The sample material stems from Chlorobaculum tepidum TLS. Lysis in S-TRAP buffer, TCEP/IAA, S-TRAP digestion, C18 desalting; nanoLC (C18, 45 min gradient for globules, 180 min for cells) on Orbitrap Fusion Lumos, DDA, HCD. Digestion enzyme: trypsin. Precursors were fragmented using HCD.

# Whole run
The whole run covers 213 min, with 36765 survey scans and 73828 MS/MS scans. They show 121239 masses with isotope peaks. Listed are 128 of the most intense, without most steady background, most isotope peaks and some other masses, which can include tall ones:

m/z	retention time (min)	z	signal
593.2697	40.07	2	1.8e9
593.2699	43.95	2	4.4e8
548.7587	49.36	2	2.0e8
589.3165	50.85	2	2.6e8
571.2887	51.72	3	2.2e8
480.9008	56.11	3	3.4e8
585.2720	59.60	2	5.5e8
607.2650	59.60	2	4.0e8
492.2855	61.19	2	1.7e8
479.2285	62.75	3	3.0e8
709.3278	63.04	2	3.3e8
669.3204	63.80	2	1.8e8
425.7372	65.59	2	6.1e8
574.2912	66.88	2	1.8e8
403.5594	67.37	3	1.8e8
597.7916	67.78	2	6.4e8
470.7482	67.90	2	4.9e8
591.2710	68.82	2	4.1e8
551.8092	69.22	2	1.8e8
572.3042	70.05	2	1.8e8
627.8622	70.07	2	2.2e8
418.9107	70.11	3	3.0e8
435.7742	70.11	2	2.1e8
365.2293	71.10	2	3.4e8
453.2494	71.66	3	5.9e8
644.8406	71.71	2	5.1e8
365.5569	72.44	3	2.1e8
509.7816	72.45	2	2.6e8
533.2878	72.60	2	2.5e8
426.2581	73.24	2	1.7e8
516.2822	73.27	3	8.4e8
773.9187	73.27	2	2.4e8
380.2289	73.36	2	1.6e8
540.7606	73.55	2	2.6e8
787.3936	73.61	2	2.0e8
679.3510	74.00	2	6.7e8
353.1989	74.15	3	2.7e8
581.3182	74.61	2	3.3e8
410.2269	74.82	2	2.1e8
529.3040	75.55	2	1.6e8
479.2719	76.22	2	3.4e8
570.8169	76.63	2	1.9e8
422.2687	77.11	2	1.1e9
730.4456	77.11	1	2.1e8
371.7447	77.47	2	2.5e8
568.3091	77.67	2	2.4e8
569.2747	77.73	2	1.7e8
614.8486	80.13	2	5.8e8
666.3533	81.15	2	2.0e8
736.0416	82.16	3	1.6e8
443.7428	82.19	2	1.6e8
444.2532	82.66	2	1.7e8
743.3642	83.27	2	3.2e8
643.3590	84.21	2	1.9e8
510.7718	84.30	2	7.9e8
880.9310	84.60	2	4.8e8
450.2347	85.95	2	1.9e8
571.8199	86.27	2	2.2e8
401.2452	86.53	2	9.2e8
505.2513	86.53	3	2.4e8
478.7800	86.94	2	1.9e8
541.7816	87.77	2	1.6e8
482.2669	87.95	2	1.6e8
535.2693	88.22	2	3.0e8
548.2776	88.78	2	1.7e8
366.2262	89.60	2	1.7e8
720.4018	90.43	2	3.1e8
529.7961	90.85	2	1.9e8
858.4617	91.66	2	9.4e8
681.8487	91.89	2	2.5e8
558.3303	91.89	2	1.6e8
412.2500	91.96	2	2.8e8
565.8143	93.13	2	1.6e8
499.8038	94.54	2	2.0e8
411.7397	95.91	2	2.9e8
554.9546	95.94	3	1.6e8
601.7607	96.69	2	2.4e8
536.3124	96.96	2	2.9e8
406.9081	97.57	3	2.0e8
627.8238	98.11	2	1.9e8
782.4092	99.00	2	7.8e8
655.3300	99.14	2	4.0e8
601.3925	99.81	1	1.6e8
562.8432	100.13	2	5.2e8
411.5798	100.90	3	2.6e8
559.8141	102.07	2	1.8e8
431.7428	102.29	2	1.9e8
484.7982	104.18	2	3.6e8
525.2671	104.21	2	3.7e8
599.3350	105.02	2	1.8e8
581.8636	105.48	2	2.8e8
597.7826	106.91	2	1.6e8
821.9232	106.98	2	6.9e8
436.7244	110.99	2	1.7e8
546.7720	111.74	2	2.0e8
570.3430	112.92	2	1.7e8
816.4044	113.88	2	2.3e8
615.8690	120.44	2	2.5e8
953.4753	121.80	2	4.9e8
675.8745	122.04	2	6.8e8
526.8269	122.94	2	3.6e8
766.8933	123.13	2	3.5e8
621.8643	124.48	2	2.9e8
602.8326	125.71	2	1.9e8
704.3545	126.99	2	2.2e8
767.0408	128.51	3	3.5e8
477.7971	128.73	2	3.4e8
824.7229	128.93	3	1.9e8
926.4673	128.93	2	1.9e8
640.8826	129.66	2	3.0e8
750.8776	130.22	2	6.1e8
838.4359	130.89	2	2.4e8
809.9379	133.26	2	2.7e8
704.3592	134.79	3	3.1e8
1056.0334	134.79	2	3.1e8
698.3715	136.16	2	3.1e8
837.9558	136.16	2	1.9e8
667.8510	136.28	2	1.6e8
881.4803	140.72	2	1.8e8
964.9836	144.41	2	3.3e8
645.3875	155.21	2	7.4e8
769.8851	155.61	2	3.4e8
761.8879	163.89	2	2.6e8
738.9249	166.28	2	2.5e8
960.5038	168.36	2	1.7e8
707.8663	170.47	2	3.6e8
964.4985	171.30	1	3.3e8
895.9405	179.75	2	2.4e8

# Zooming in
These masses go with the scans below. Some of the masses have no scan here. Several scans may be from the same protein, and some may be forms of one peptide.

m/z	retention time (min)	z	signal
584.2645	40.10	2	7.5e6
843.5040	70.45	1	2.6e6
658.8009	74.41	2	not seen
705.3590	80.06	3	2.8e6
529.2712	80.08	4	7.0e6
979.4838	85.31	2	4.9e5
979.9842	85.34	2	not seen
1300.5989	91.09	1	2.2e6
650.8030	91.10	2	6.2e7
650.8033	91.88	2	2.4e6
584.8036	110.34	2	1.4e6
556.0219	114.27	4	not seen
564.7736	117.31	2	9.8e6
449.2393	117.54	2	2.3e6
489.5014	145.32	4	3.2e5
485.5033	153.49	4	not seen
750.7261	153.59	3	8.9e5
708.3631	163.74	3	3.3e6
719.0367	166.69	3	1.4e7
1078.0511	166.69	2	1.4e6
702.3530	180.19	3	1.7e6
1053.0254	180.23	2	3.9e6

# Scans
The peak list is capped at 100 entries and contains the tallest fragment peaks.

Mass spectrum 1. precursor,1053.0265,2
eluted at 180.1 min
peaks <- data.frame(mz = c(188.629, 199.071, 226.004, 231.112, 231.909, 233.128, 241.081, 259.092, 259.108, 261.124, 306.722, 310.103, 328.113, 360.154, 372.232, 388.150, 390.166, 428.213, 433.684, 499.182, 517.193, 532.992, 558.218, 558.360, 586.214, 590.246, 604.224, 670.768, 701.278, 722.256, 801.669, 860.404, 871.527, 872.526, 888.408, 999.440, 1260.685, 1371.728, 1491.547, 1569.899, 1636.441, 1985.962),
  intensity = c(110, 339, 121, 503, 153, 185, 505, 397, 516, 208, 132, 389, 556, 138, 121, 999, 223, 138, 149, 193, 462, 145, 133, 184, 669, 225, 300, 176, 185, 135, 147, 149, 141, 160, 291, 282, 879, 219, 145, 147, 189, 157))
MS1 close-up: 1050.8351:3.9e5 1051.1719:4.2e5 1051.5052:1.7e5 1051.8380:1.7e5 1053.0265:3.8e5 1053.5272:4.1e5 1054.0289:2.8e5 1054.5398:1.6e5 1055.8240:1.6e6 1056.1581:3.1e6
Labelled peaks:
a2	231.112
internal PY-CO	233.128
internal EE-H2O	241.081
internal EE	259.092
b2	259.108
internal PY	261.124
a3	360.154
b3	388.150
internal PYE	390.166
internal AELN	428.213
b4-H2O	499.182
b4	517.193
y5	558.360
b5-H2O	586.214
internal PYEAE	590.246
b5	604.224
y8	871.527
y11	1260.685
y12-NH3	1371.728
Candidate peptides:
1) [-17.0265]-QFEESIQPYEAELNAIIK (prob. 90%)

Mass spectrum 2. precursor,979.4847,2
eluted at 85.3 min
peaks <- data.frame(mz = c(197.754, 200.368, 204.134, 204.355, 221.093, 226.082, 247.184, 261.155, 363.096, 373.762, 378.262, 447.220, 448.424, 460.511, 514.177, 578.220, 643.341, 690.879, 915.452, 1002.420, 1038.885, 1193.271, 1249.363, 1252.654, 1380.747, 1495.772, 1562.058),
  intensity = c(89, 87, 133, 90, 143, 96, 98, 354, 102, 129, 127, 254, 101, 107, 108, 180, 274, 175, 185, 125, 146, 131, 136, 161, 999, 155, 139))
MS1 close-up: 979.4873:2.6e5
Labelled peaks:
y2	204.134
b2	221.093
y3	261.155
y5	447.220
b5	578.220
y7	643.341
y13²⁺	690.879
y13	1380.747
y14	1495.772
Candidate peptides:
1) YGNQDPEIERIPVGEGGK (prob. 90%)

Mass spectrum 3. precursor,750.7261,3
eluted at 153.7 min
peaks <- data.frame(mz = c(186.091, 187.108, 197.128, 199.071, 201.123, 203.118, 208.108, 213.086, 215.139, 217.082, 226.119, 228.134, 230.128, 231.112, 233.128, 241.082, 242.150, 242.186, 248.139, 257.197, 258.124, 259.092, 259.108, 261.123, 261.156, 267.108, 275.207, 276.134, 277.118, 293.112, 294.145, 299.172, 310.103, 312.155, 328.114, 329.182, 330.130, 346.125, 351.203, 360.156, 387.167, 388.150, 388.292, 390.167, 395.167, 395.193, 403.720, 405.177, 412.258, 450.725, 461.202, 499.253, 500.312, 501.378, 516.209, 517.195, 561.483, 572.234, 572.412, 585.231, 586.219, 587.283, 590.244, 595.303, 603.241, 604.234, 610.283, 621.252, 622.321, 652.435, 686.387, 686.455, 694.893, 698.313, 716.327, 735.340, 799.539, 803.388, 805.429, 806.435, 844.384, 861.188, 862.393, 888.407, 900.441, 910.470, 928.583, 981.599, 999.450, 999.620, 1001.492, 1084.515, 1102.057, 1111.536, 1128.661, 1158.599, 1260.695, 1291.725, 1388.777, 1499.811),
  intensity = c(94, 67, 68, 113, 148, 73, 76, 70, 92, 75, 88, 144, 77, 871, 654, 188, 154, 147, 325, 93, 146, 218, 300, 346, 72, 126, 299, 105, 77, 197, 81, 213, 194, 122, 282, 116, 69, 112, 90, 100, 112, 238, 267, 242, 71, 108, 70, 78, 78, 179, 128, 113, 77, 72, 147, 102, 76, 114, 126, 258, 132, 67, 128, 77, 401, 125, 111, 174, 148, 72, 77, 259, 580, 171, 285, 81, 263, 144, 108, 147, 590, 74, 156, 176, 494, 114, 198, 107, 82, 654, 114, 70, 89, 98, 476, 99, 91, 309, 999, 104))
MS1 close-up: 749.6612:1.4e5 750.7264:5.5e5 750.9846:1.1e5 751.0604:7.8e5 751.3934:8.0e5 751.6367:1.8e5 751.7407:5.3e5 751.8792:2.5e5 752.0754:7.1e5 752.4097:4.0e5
Labelled peaks:
internal ES-H2O	199.071
internal SI	201.123
internal ES	217.082
internal QP	226.119
internal LN	228.134
internal PY-CO	233.128
internal EE-H2O	241.082
internal IQ	242.150
internal IK	242.186
a2	248.139
y2-H2O	257.197
b2-H2O	258.124
internal EE	259.092
b2-NH3	259.108
internal PY	261.123
y2	275.207
b2	276.134
internal FE	277.118
internal YE	293.112
internal LNA	299.172
internal EES-H2O	328.114
internal SIQ	329.182
internal EAE	330.130
internal EES	346.125
b3-H2O	387.167
b3-NH3	388.150
y3	388.292
internal PYE	390.167
b3	405.177
internal LNAI	412.258
internal PYEA	461.202
y9²⁺	500.312
y4	501.378
b4-H2O	516.209
b4-NH3	517.195
y5	572.412
internal PYEAE	590.244
b5-H2O	603.241
b5	621.252
y6	686.455
y12²⁺	694.893
b6-H2O	716.327
y7	799.539
b7-H2O	844.384
b7	862.393
y8	928.583
y9	999.620
y10	1128.661
y11	1291.725
y12	1388.777
y13-NH3	1499.811
Candidate peptides:
1) QFEESIQPYEAELNAIIKK (prob. 99%)

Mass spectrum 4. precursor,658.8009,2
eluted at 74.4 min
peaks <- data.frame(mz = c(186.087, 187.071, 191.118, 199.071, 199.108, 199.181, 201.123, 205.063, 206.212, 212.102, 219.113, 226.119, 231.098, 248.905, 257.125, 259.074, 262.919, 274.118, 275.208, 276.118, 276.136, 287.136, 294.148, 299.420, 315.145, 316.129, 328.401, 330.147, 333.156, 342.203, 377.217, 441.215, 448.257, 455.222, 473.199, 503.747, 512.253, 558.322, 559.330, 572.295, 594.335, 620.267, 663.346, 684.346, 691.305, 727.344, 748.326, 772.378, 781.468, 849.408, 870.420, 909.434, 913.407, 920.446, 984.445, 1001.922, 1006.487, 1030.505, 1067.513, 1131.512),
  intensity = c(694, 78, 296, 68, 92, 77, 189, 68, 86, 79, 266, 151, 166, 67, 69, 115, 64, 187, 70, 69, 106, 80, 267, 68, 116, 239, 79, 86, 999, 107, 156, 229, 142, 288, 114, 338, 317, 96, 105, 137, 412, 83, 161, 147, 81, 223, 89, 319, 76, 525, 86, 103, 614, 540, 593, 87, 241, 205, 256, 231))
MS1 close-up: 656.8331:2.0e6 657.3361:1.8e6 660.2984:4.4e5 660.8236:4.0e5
Labelled peaks:
b2	186.087
y2-H2O	276.136
internal SQA	287.136
y2	294.148
b3-H2O	315.145
b3-NH3	316.129
b3	333.156
y3-CH4SO	377.217
y3	441.215
y4-CH4SO	448.257
y4	512.253
y6-CH4SO	663.346
y6	727.344
y8-CH4SO	849.408
y8	913.407
y9-CH4SO	920.446
y9	984.445
y10-CH4SO	1067.513
y10	1131.512
Candidate peptides:
1) NAFAGESQAFM[+15.9949]K (prob. 99%)

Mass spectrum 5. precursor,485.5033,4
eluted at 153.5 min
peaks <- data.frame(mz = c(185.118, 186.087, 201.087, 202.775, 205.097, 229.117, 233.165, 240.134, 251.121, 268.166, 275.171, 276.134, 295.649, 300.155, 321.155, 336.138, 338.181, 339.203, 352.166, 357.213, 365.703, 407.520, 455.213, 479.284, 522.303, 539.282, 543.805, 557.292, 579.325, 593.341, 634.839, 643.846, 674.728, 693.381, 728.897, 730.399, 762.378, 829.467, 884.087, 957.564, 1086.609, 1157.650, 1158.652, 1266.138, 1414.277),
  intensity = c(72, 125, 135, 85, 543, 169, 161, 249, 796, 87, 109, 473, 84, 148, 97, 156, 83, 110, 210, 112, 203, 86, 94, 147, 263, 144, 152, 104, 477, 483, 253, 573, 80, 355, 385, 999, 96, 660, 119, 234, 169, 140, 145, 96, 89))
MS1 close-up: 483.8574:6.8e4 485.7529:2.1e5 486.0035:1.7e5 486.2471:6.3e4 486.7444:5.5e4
Labelled peaks:
internal EA	201.087
internal FG	205.097
internal VE	229.117
a2	251.121
internal GFA	276.134
internal AVE	300.155
y2-NH3	321.155
b3	336.138
y2	338.181
internal EKV-H2O	339.203
internal FGF	352.166
internal EKV	357.213
y6²⁺	365.703
y8²⁺	479.284
y4	522.303
y9²⁺	543.805
y10²⁺	579.325
y5	593.341
y11-H2O²⁺	634.839
y11²⁺	643.846
y12²⁺	693.381
y13²⁺	728.897
y6	730.399
y7	829.467
y8	957.564
y9	1086.609
y10	1157.650
y10 isotope	1158.652
Candidate peptides:
1) MFGFAVEAEKVHAALYR (prob. 99%)

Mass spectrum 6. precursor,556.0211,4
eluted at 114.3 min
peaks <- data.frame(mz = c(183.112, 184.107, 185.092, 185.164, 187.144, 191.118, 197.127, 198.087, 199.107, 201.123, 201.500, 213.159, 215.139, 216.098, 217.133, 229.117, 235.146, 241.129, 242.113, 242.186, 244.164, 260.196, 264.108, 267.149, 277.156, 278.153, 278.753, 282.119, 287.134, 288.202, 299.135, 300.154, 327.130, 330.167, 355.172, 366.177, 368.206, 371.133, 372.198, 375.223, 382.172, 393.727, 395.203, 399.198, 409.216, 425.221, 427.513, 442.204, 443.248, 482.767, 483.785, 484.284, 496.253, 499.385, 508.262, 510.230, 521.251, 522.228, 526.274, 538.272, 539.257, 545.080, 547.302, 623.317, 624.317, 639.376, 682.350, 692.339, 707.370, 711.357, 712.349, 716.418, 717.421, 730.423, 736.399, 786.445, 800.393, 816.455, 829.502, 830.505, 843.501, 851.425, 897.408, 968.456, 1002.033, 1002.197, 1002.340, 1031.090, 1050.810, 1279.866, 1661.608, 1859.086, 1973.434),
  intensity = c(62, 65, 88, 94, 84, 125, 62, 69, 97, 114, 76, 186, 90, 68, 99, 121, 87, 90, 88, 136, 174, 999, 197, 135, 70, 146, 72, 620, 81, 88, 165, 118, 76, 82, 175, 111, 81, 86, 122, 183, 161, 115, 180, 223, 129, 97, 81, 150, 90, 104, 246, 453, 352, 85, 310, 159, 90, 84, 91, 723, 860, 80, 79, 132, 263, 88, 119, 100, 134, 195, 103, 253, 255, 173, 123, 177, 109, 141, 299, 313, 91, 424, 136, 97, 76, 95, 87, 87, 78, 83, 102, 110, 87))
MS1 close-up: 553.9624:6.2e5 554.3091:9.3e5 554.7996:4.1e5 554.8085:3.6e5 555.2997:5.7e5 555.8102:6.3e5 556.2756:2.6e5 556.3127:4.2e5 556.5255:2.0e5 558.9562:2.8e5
Labelled peaks:
b2	199.107
y2	278.153
b3	300.154
y3	425.221
y4	496.253
y5	624.317
b13-H2O²⁺	682.350
b19³⁺	692.339
y6	711.357
y8	897.408
y9	968.456
Candidate peptides:
1) PTTHENLKNAFAGESQAFMK (prob. 90%)
Probably co-isolated: SGHLDLIDLK, charge 2, m/z 555.81; its peaks: y2 260.196, b3 282.119, y3 375.223, b4 395.203, b5 510.230, b6 623.317, y6 716.418, b7 736.399, y7 829.502, b8 851.425

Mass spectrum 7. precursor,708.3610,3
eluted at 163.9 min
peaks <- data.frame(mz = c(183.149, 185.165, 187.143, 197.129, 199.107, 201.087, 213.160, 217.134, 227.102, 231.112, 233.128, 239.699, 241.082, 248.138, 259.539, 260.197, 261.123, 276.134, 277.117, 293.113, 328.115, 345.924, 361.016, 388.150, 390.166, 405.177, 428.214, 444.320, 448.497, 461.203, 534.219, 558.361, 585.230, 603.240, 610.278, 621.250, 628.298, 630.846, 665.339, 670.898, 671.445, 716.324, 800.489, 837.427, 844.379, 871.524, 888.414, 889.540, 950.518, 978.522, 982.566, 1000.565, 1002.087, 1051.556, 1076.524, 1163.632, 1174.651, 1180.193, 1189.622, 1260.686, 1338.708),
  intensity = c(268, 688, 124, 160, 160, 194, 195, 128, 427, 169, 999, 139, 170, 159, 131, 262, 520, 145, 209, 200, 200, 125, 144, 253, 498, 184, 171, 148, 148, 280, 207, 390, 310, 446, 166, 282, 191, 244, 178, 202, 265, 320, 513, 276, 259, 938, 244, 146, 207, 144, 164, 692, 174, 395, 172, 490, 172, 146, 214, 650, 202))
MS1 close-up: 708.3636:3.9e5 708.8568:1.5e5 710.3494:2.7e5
Labelled peaks:
y3²⁺	187.143
internal EA	201.087
internal PY-CO	233.128
a2	248.138
y2	260.197
internal PY	261.123
b2	276.134
internal FE	277.117
internal YE	293.113
b3-NH3	388.150
internal PYE	390.166
b3	405.177
internal AELN	428.214
y4	444.320
internal PYEA	461.203
b4	534.219
y5	558.361
b5-H2O	603.240
b5	621.250
y11²⁺	630.846
y17³⁺	665.339
y6	671.445
b6-H2O	716.324
y7	800.489
b7-H2O	844.379
y8	871.524
y9-H2O	982.566
y9	1000.565
y10	1163.632
y11	1260.686
Candidate peptides:
1) QFEESIQPYEAELNAIIK with an M+1 precursor (prob. 99%)

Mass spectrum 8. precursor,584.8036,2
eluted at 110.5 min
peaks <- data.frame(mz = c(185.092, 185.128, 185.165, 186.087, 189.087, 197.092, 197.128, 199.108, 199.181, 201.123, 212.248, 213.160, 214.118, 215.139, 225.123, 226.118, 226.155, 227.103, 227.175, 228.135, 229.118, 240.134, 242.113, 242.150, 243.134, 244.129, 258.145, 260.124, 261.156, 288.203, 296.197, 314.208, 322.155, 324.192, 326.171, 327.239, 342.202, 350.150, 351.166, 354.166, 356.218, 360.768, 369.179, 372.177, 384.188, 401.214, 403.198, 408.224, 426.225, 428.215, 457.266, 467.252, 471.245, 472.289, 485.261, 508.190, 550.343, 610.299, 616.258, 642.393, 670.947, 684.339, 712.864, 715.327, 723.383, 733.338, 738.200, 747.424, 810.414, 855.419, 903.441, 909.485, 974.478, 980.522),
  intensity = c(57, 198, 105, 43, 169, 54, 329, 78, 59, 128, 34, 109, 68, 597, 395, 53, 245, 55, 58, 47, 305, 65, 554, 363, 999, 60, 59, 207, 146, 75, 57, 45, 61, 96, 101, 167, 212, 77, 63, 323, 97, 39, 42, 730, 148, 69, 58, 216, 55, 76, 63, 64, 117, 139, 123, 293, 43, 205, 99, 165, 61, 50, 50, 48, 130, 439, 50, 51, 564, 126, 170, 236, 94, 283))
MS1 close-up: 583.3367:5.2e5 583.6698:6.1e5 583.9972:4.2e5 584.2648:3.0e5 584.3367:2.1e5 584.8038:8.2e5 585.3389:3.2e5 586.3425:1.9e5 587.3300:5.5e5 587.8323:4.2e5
Labelled peaks:
b2	189.087
internal AVS-H2O	240.134
b3-H2O	242.113
y2-NH3	244.129
internal AVS	258.145
b3	260.124
y2	261.156
internal SLW[+15.9949]	403.198
y3	408.224
b5-H2O	428.215
y4	610.299
y5	723.383
y6	810.414
y7	909.485
y8	980.522
Candidate peptides:
1) STAVSLW[+15.9949]FNK (prob. 90%)

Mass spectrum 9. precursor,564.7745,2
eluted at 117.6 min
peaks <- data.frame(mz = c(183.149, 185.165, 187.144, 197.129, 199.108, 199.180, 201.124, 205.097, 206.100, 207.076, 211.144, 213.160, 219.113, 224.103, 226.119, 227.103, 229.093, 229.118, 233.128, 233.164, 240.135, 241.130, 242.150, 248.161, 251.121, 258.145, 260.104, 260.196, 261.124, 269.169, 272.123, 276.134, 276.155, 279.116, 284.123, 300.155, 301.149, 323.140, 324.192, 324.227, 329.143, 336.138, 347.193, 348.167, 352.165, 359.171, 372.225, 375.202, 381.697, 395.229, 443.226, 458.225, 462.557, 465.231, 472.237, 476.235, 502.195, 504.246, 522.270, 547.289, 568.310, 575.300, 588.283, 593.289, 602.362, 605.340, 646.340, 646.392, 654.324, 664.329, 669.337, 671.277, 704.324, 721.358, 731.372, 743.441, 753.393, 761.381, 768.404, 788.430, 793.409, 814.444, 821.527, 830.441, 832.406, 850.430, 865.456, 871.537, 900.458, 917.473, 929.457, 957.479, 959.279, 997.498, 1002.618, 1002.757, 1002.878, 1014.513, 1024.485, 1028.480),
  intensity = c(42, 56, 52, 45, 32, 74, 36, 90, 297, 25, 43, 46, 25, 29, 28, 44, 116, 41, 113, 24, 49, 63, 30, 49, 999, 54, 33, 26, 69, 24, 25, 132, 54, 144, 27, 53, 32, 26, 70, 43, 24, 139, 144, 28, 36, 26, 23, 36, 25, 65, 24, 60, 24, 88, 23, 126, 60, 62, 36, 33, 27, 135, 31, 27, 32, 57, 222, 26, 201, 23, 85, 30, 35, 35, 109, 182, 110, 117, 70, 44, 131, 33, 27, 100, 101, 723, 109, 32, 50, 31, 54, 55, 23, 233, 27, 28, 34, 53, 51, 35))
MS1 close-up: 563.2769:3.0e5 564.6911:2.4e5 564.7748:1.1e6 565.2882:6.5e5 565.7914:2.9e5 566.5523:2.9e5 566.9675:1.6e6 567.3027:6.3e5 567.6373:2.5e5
Relative to scan 5, the neutral mass is about 810.45 Da lighter. The peaks in common include that scan's b3. Moved by the same mass: that scan's y9 to 276.155 (y2 here), y10 to 347.193 (y3 here).
Labelled peaks:
internal FG	205.097
internal FA	219.113
internal VE	229.118
a2	251.121
y2-H2O	258.145
internal GFA	276.134
y2	276.155
b2	279.116
internal AVE	300.155
b3	336.138
y3	347.193
internal FGF	352.165
internal GFAV	375.202
y4-H2O	458.225
y4	476.235
y5	575.300
y6	646.340
y7	793.409
y8	850.430
y9	997.498
Candidate peptides:
1) MFGFAVEAEK (prob. 99%)
Probably co-isolated: SLPYFIM[+15.9949]SR, charge 2, m/z 565.29; its peaks: b2 201.124, y4 522.270, y5 669.337, y6 832.406, y7 929.457

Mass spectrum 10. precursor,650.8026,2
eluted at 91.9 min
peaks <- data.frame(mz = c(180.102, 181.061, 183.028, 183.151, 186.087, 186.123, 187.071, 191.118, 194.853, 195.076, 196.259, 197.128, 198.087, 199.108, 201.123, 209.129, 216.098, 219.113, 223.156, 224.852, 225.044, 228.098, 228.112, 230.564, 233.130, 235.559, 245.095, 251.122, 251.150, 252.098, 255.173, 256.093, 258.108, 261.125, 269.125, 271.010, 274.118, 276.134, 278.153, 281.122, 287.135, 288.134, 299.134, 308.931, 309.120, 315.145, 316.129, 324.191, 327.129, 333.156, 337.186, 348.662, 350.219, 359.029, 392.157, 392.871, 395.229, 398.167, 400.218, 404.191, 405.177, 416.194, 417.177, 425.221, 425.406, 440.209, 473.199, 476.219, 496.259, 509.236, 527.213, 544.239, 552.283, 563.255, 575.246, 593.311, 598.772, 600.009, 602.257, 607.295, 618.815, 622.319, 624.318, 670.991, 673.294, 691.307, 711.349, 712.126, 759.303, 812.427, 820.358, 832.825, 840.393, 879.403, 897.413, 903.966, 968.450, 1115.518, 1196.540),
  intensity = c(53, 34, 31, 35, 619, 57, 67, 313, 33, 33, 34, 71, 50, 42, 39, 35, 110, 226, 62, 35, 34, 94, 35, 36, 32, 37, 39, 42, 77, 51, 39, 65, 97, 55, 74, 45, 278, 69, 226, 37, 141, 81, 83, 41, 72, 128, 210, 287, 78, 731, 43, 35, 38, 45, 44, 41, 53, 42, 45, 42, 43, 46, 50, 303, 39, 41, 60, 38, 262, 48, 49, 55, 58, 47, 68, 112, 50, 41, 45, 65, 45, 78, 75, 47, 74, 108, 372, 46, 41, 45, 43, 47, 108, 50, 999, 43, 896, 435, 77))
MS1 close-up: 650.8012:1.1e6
Compared with scan 4, the neutral mass is about 16.00 Da lighter. The peaks in common include that scan's b2 and b3. Moved by the same mass: scan 4's y2 to 278.153, y3 to 425.221, y4 to 496.259, y6 to 711.349, y8 to 897.413.
Labelled peaks:
b2	186.087
internal GE	187.071
internal AF-CO	191.118
internal SQ-H2O	198.087
internal SQ	216.098
internal AF	219.113
internal AGE	258.108
y2-NH3	261.125
internal SQA-H2O	269.125
internal FAG	276.134
y2	278.153
internal SQA	287.135
b3-H2O	315.145
b3-NH3	316.129
b3	333.156
b4	404.191
internal FAGE	405.177
y3	425.221
y8-H2O²⁺	440.209
y9-NH3²⁺	476.219
y4	496.259
y5-NH3	607.295
y5	624.318
y6	711.349
y7	840.393
y8-H2O	879.403
y8	897.413
y9	968.450
y10	1115.518
Candidate peptides:
1) NAFAGESQAFMK (prob. 99%)

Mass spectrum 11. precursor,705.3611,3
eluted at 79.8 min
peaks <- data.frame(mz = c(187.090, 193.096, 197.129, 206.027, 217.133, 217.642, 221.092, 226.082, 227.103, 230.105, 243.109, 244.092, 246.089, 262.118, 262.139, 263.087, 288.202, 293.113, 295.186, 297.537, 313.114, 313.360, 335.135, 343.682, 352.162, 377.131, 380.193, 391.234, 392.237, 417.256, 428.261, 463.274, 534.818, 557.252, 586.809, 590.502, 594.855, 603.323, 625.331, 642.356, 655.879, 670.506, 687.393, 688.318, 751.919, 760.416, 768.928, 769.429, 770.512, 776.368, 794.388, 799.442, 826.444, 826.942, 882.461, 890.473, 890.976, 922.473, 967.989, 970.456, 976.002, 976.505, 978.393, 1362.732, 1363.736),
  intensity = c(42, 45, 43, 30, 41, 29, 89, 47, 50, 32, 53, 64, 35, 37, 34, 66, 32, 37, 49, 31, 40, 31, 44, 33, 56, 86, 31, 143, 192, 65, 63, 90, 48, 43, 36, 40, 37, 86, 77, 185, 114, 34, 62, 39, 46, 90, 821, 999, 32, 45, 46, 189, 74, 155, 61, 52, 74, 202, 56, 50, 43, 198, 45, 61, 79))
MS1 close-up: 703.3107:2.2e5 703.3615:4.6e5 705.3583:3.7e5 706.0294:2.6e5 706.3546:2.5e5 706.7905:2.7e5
Relative to scan 2, this peptide measures about 156.11 Da heavier. Recurring here: scan 2's b2. Shifted by that mass, divided by the ion's charge: that scan's y3 to 417.256 (y4 here), y5 to 603.323 (y6 here), y7 to 799.442 (y8 here), y13²⁺ to 768.928 (y14²⁺ here).
Labelled peaks:
a2	193.096
b2	221.092
internal GEG-H2O	226.082
internal GEG	244.092
b3	335.135
y4	417.256
y10²⁺	534.818
y6	603.323
internal PEIER	625.331
y12²⁺	655.879
y14-NH3²⁺	760.416
y14²⁺	768.928
y14²⁺ isotope	769.429
b14-NH3²⁺	776.368
y8	799.442
y15²⁺	826.444
y16²⁺	890.473
y16²⁺ isotope	890.976
y18²⁺	976.002
Candidate peptides:
1) YGNQDPEIERIPVGEGGKR (prob. 99%)

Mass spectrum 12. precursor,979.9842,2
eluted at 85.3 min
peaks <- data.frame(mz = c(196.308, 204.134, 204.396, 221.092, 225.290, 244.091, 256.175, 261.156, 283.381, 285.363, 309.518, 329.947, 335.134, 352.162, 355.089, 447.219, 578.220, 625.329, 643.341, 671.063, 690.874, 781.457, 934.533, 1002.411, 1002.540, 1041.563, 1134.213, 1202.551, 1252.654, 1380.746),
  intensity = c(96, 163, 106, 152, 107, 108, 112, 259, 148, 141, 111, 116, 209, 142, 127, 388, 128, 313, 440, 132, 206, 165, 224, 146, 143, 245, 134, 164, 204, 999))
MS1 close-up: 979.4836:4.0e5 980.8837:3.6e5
Labelled peaks:
y2	204.134
b2	221.092
internal QD	244.091
y3	261.156
b3	335.134
y5	447.219
b5	578.220
y7-H2O	625.329
y7	643.341
y13²⁺	690.874
y10	1041.563
b10	1202.551
y13	1380.746
Candidate peptides:
1) YGNQDPEIERIPVGEGGK with an M+1 precursor (prob. 99%)

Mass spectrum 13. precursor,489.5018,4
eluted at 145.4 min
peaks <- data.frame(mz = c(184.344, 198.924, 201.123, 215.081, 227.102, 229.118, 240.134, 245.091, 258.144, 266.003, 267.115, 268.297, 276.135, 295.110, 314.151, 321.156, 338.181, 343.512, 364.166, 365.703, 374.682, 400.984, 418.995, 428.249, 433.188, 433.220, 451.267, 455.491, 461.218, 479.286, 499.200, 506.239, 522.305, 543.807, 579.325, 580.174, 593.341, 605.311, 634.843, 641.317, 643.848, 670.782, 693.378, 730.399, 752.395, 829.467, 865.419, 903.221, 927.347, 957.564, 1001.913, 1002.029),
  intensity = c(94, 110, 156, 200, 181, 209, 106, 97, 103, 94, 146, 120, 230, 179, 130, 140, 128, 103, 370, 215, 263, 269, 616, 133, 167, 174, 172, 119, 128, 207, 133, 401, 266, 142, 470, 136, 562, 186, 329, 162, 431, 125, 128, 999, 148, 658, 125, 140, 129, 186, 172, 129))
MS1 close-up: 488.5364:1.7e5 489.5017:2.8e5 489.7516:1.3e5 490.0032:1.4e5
Compared with scan 5, the neutral mass is about 15.99 Da heavier. Recurring here: scan 5's y6²⁺, y7, y8, y8²⁺, y9²⁺, y10²⁺, y11²⁺ and y12²⁺.
Labelled peaks:
internal VE-CO	201.123
internal VE	229.118
internal EK-H2O	240.134
internal EK	258.144
a2	267.115
internal GFA	276.135
b2	295.110
y2-NH3	321.156
y2	338.181
y6²⁺	365.703
internal AEKV	428.249
y3	451.267
y8²⁺	479.286
b4	499.200
b5-CH4SO	506.239
y4	522.305
y9²⁺	543.807
y10²⁺	579.325
y5	593.341
b6-CH4SO	605.311
y11-H2O²⁺	634.843
y11²⁺	643.848
y12²⁺	693.378
y6	730.399
y7	829.467
y8	957.564
Candidate peptides:
1) M[+15.9949]FGFAVEAEKVHAALYR (prob. 99%)

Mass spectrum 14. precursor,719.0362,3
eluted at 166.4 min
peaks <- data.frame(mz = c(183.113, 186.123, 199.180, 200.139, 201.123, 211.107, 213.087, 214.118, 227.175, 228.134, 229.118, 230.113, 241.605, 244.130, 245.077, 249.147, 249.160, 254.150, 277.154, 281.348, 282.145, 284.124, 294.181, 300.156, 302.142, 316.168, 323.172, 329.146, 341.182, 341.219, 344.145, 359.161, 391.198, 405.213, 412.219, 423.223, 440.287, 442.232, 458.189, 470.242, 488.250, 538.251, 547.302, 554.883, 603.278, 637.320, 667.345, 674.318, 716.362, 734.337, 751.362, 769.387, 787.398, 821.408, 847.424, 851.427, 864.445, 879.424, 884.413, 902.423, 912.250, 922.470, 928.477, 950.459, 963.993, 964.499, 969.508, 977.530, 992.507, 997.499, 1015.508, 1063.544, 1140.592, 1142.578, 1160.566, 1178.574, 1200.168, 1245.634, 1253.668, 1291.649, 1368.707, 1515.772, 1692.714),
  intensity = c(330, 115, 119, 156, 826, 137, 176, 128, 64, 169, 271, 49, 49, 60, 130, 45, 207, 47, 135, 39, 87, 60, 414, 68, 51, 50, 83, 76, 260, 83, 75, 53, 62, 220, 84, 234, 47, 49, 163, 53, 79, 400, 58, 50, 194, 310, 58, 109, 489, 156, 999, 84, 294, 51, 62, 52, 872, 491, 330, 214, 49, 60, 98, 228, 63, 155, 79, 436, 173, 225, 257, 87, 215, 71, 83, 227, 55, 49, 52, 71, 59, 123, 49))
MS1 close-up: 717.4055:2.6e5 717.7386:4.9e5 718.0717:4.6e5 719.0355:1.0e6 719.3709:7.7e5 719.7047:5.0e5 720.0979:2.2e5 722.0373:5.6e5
Labelled peaks:
internal NV-CO	186.123
internal LL-CO	199.180
internal LN-CO	200.139
a2	201.123
b2-H2O	211.107
internal PD	213.087
internal NV	214.118
internal LL	227.175
internal LN	228.134
b2	229.118
internal DK	244.130
internal DE	245.077
y2-NH3	277.154
b3-H2O	282.145
internal APD	284.124
y2	294.181
b3	300.156
internal NVD	329.146
internal PDK	341.182
internal LLN	341.219
internal VDE	344.145
internal DKF	391.198
y3-H2O	405.213
internal APDK	412.219
y3	423.223
internal LLNV	440.287
internal LNVD	442.232
internal NVDE	458.189
internal PDKF	488.250
y4	538.251
internal PDKFD	603.278
y5	637.320
internal PDKFDL	716.362
y6-NH3	734.337
y6	751.362
b7-H2O	769.387
b7	787.398
y7-NH3	847.424
y7	864.445
b8-H2O	884.413
b8	902.423
y15²⁺	928.477
y16²⁺	963.993
y8	977.530
b9-H2O	997.499
b9	1015.508
y9	1140.592
b10-H2O	1160.566
b10	1178.574
y10	1253.668
b11	1291.649
y11	1368.707
y12	1515.772
Candidate peptides:
1) EVAPDKFDLYLLNVDEFK (prob. 99%)

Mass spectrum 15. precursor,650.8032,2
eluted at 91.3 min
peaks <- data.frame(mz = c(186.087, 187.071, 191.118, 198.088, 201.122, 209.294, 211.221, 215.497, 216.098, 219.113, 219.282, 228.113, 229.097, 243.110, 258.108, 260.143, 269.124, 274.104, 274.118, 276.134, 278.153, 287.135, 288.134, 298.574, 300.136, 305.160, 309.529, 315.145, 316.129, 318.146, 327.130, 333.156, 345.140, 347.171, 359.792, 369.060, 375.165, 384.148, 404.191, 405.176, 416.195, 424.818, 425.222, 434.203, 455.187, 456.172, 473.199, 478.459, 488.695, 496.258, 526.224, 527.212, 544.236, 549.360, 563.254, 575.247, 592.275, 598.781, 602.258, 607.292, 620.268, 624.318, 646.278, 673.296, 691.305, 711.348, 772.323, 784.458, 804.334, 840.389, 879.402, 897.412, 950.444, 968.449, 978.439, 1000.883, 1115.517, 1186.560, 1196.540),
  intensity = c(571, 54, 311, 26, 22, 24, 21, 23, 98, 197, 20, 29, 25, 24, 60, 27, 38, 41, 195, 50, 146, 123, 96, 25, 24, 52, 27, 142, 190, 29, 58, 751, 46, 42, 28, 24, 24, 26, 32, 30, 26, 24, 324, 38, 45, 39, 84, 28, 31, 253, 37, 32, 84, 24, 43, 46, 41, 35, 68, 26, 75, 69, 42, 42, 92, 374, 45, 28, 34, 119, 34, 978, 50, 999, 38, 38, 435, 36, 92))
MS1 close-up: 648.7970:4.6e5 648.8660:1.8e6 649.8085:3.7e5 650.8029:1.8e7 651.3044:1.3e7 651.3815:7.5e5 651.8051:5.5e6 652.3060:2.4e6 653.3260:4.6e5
Same precursor as scan 10. Recurring here: that scan's y3, y4, y5, y6, y7, y8, y9 and y10.
Labelled peaks:
b2	186.087
internal GE	187.071
internal AF-CO	191.118
internal SQ-H2O	198.088
internal SQ	216.098
internal AF	219.113
internal AGE	258.108
y2-H2O	260.143
internal SQA-H2O	269.124
internal GES	274.104
internal FAG	276.134
y2	278.153
internal SQA	287.135
a3	305.160
b3-H2O	315.145
b3-NH3	316.129
internal ESQ-H2O	327.130
b3	333.156
internal ESQ	345.140
y6-H2O²⁺	347.171
b4	404.191
internal FAGE	405.176
y3	425.222
internal SQAF	434.203
y4	496.258
y5-NH3	607.292
y5	624.318
y6	711.348
y7	840.389
y8-H2O	879.402
y8	897.412
y9-H2O	950.444
y9	968.449
y10	1115.517
y11	1186.560
Candidate peptides:
1) NAFAGESQAFMK (prob. 99%)

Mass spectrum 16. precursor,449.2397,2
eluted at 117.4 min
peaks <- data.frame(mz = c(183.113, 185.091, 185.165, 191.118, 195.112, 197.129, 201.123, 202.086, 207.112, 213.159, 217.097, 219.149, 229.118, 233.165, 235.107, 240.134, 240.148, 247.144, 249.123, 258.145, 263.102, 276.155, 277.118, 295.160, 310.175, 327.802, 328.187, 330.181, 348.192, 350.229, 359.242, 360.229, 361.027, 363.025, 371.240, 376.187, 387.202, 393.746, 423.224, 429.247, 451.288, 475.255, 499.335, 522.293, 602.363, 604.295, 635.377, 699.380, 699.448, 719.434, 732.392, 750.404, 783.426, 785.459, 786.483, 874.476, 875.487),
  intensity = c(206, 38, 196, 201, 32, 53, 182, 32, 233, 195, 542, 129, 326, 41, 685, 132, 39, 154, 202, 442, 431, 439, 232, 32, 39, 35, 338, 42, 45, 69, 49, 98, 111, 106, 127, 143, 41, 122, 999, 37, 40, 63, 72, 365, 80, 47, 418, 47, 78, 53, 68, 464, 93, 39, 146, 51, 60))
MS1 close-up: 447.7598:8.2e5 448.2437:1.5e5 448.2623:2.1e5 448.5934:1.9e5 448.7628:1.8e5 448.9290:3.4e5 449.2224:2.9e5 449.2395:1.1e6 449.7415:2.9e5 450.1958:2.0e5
Labelled peaks:
internal LV-CO	185.165
internal DL-CO	201.123
internal LV	213.159
internal VF-CO	219.149
internal DL	229.118
a2	235.107
internal VF	247.144
internal FE-CO	249.123
y2-H2O	258.145
b2	263.102
y2	276.155
internal FE	277.118
internal DLV	328.187
a3	348.192
internal LVF	360.229
b3	376.187
y3	423.224
b4	475.255
y4	522.293
y5	635.377
y6-H2O	732.392
y6	750.404
Candidate peptides:
1) FDLVFEK (prob. 99%)

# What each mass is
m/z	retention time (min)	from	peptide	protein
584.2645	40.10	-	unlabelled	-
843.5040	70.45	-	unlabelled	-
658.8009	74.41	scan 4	NAFAGESQAFM[+15.9949]K	Rubrerythrin (Q8KCT4)
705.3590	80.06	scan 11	YGNQDPEIERIPVGEGGKR	Uncharacterized protein (Q8KFN1)
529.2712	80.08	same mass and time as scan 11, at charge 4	YGNQDPEIERIPVGEGGKR	Uncharacterized protein (Q8KFN1)
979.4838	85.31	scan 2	YGNQDPEIERIPVGEGGK	Uncharacterized protein (Q8KFN1)
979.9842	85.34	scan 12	YGNQDPEIERIPVGEGGK with an M+1 precursor	Uncharacterized protein (Q8KFN1)
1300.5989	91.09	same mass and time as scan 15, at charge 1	NAFAGESQAFMK	Rubrerythrin (Q8KCT4)
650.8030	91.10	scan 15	NAFAGESQAFMK	Rubrerythrin (Q8KCT4)
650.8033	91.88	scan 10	NAFAGESQAFMK	Rubrerythrin (Q8KCT4)
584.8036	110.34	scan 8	STAVSLW[+15.9949]FNK	Uncharacterized protein (Q8KFN1)
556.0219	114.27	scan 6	PTTHENLKNAFAGESQAFMK	Rubrerythrin (Q8KCT4)
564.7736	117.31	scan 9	MFGFAVEAEK	Rubrerythrin (Q8KCT4)
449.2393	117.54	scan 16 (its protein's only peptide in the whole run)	FDLVFEK	Membrane protein (Q8KEQ4) (rests on one peptide)
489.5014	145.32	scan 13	M[+15.9949]FGFAVEAEKVHAALYR	Rubrerythrin (Q8KCT4)
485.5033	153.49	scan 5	MFGFAVEAEKVHAALYR	Rubrerythrin (Q8KCT4)
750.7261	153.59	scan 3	QFEESIQPYEAELNAIIKK	Uncharacterized protein (Q8KFN1)
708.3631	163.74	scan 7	QFEESIQPYEAELNAIIK with an M+1 precursor	Uncharacterized protein (Q8KFN1)
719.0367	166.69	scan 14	EVAPDKFDLYLLNVDEFK	Uncharacterized protein (Q8KFN1)
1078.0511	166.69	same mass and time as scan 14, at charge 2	EVAPDKFDLYLLNVDEFK	Uncharacterized protein (Q8KFN1)
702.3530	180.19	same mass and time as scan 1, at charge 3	[-17.0265]-QFEESIQPYEAELNAIIK	Uncharacterized protein (Q8KFN1)
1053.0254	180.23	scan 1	[-17.0265]-QFEESIQPYEAELNAIIK	Uncharacterized protein (Q8KFN1)

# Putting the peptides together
- Scans 1, 2, 3, 7, 8, 11, 12 and 14: 6 peptides of Uncharacterized protein (CT0291, Q8KFN1). These scans cover residues 19-36, 55-73 and 128-156 of its 163 residues.
- Scans 4, 5, 6, 9, 10, 13 and 15: 4 peptides of Rubrerythrin (CT1327, Q8KCT4). These scans cover residues 2-21 and 101-117 of its 166 residues.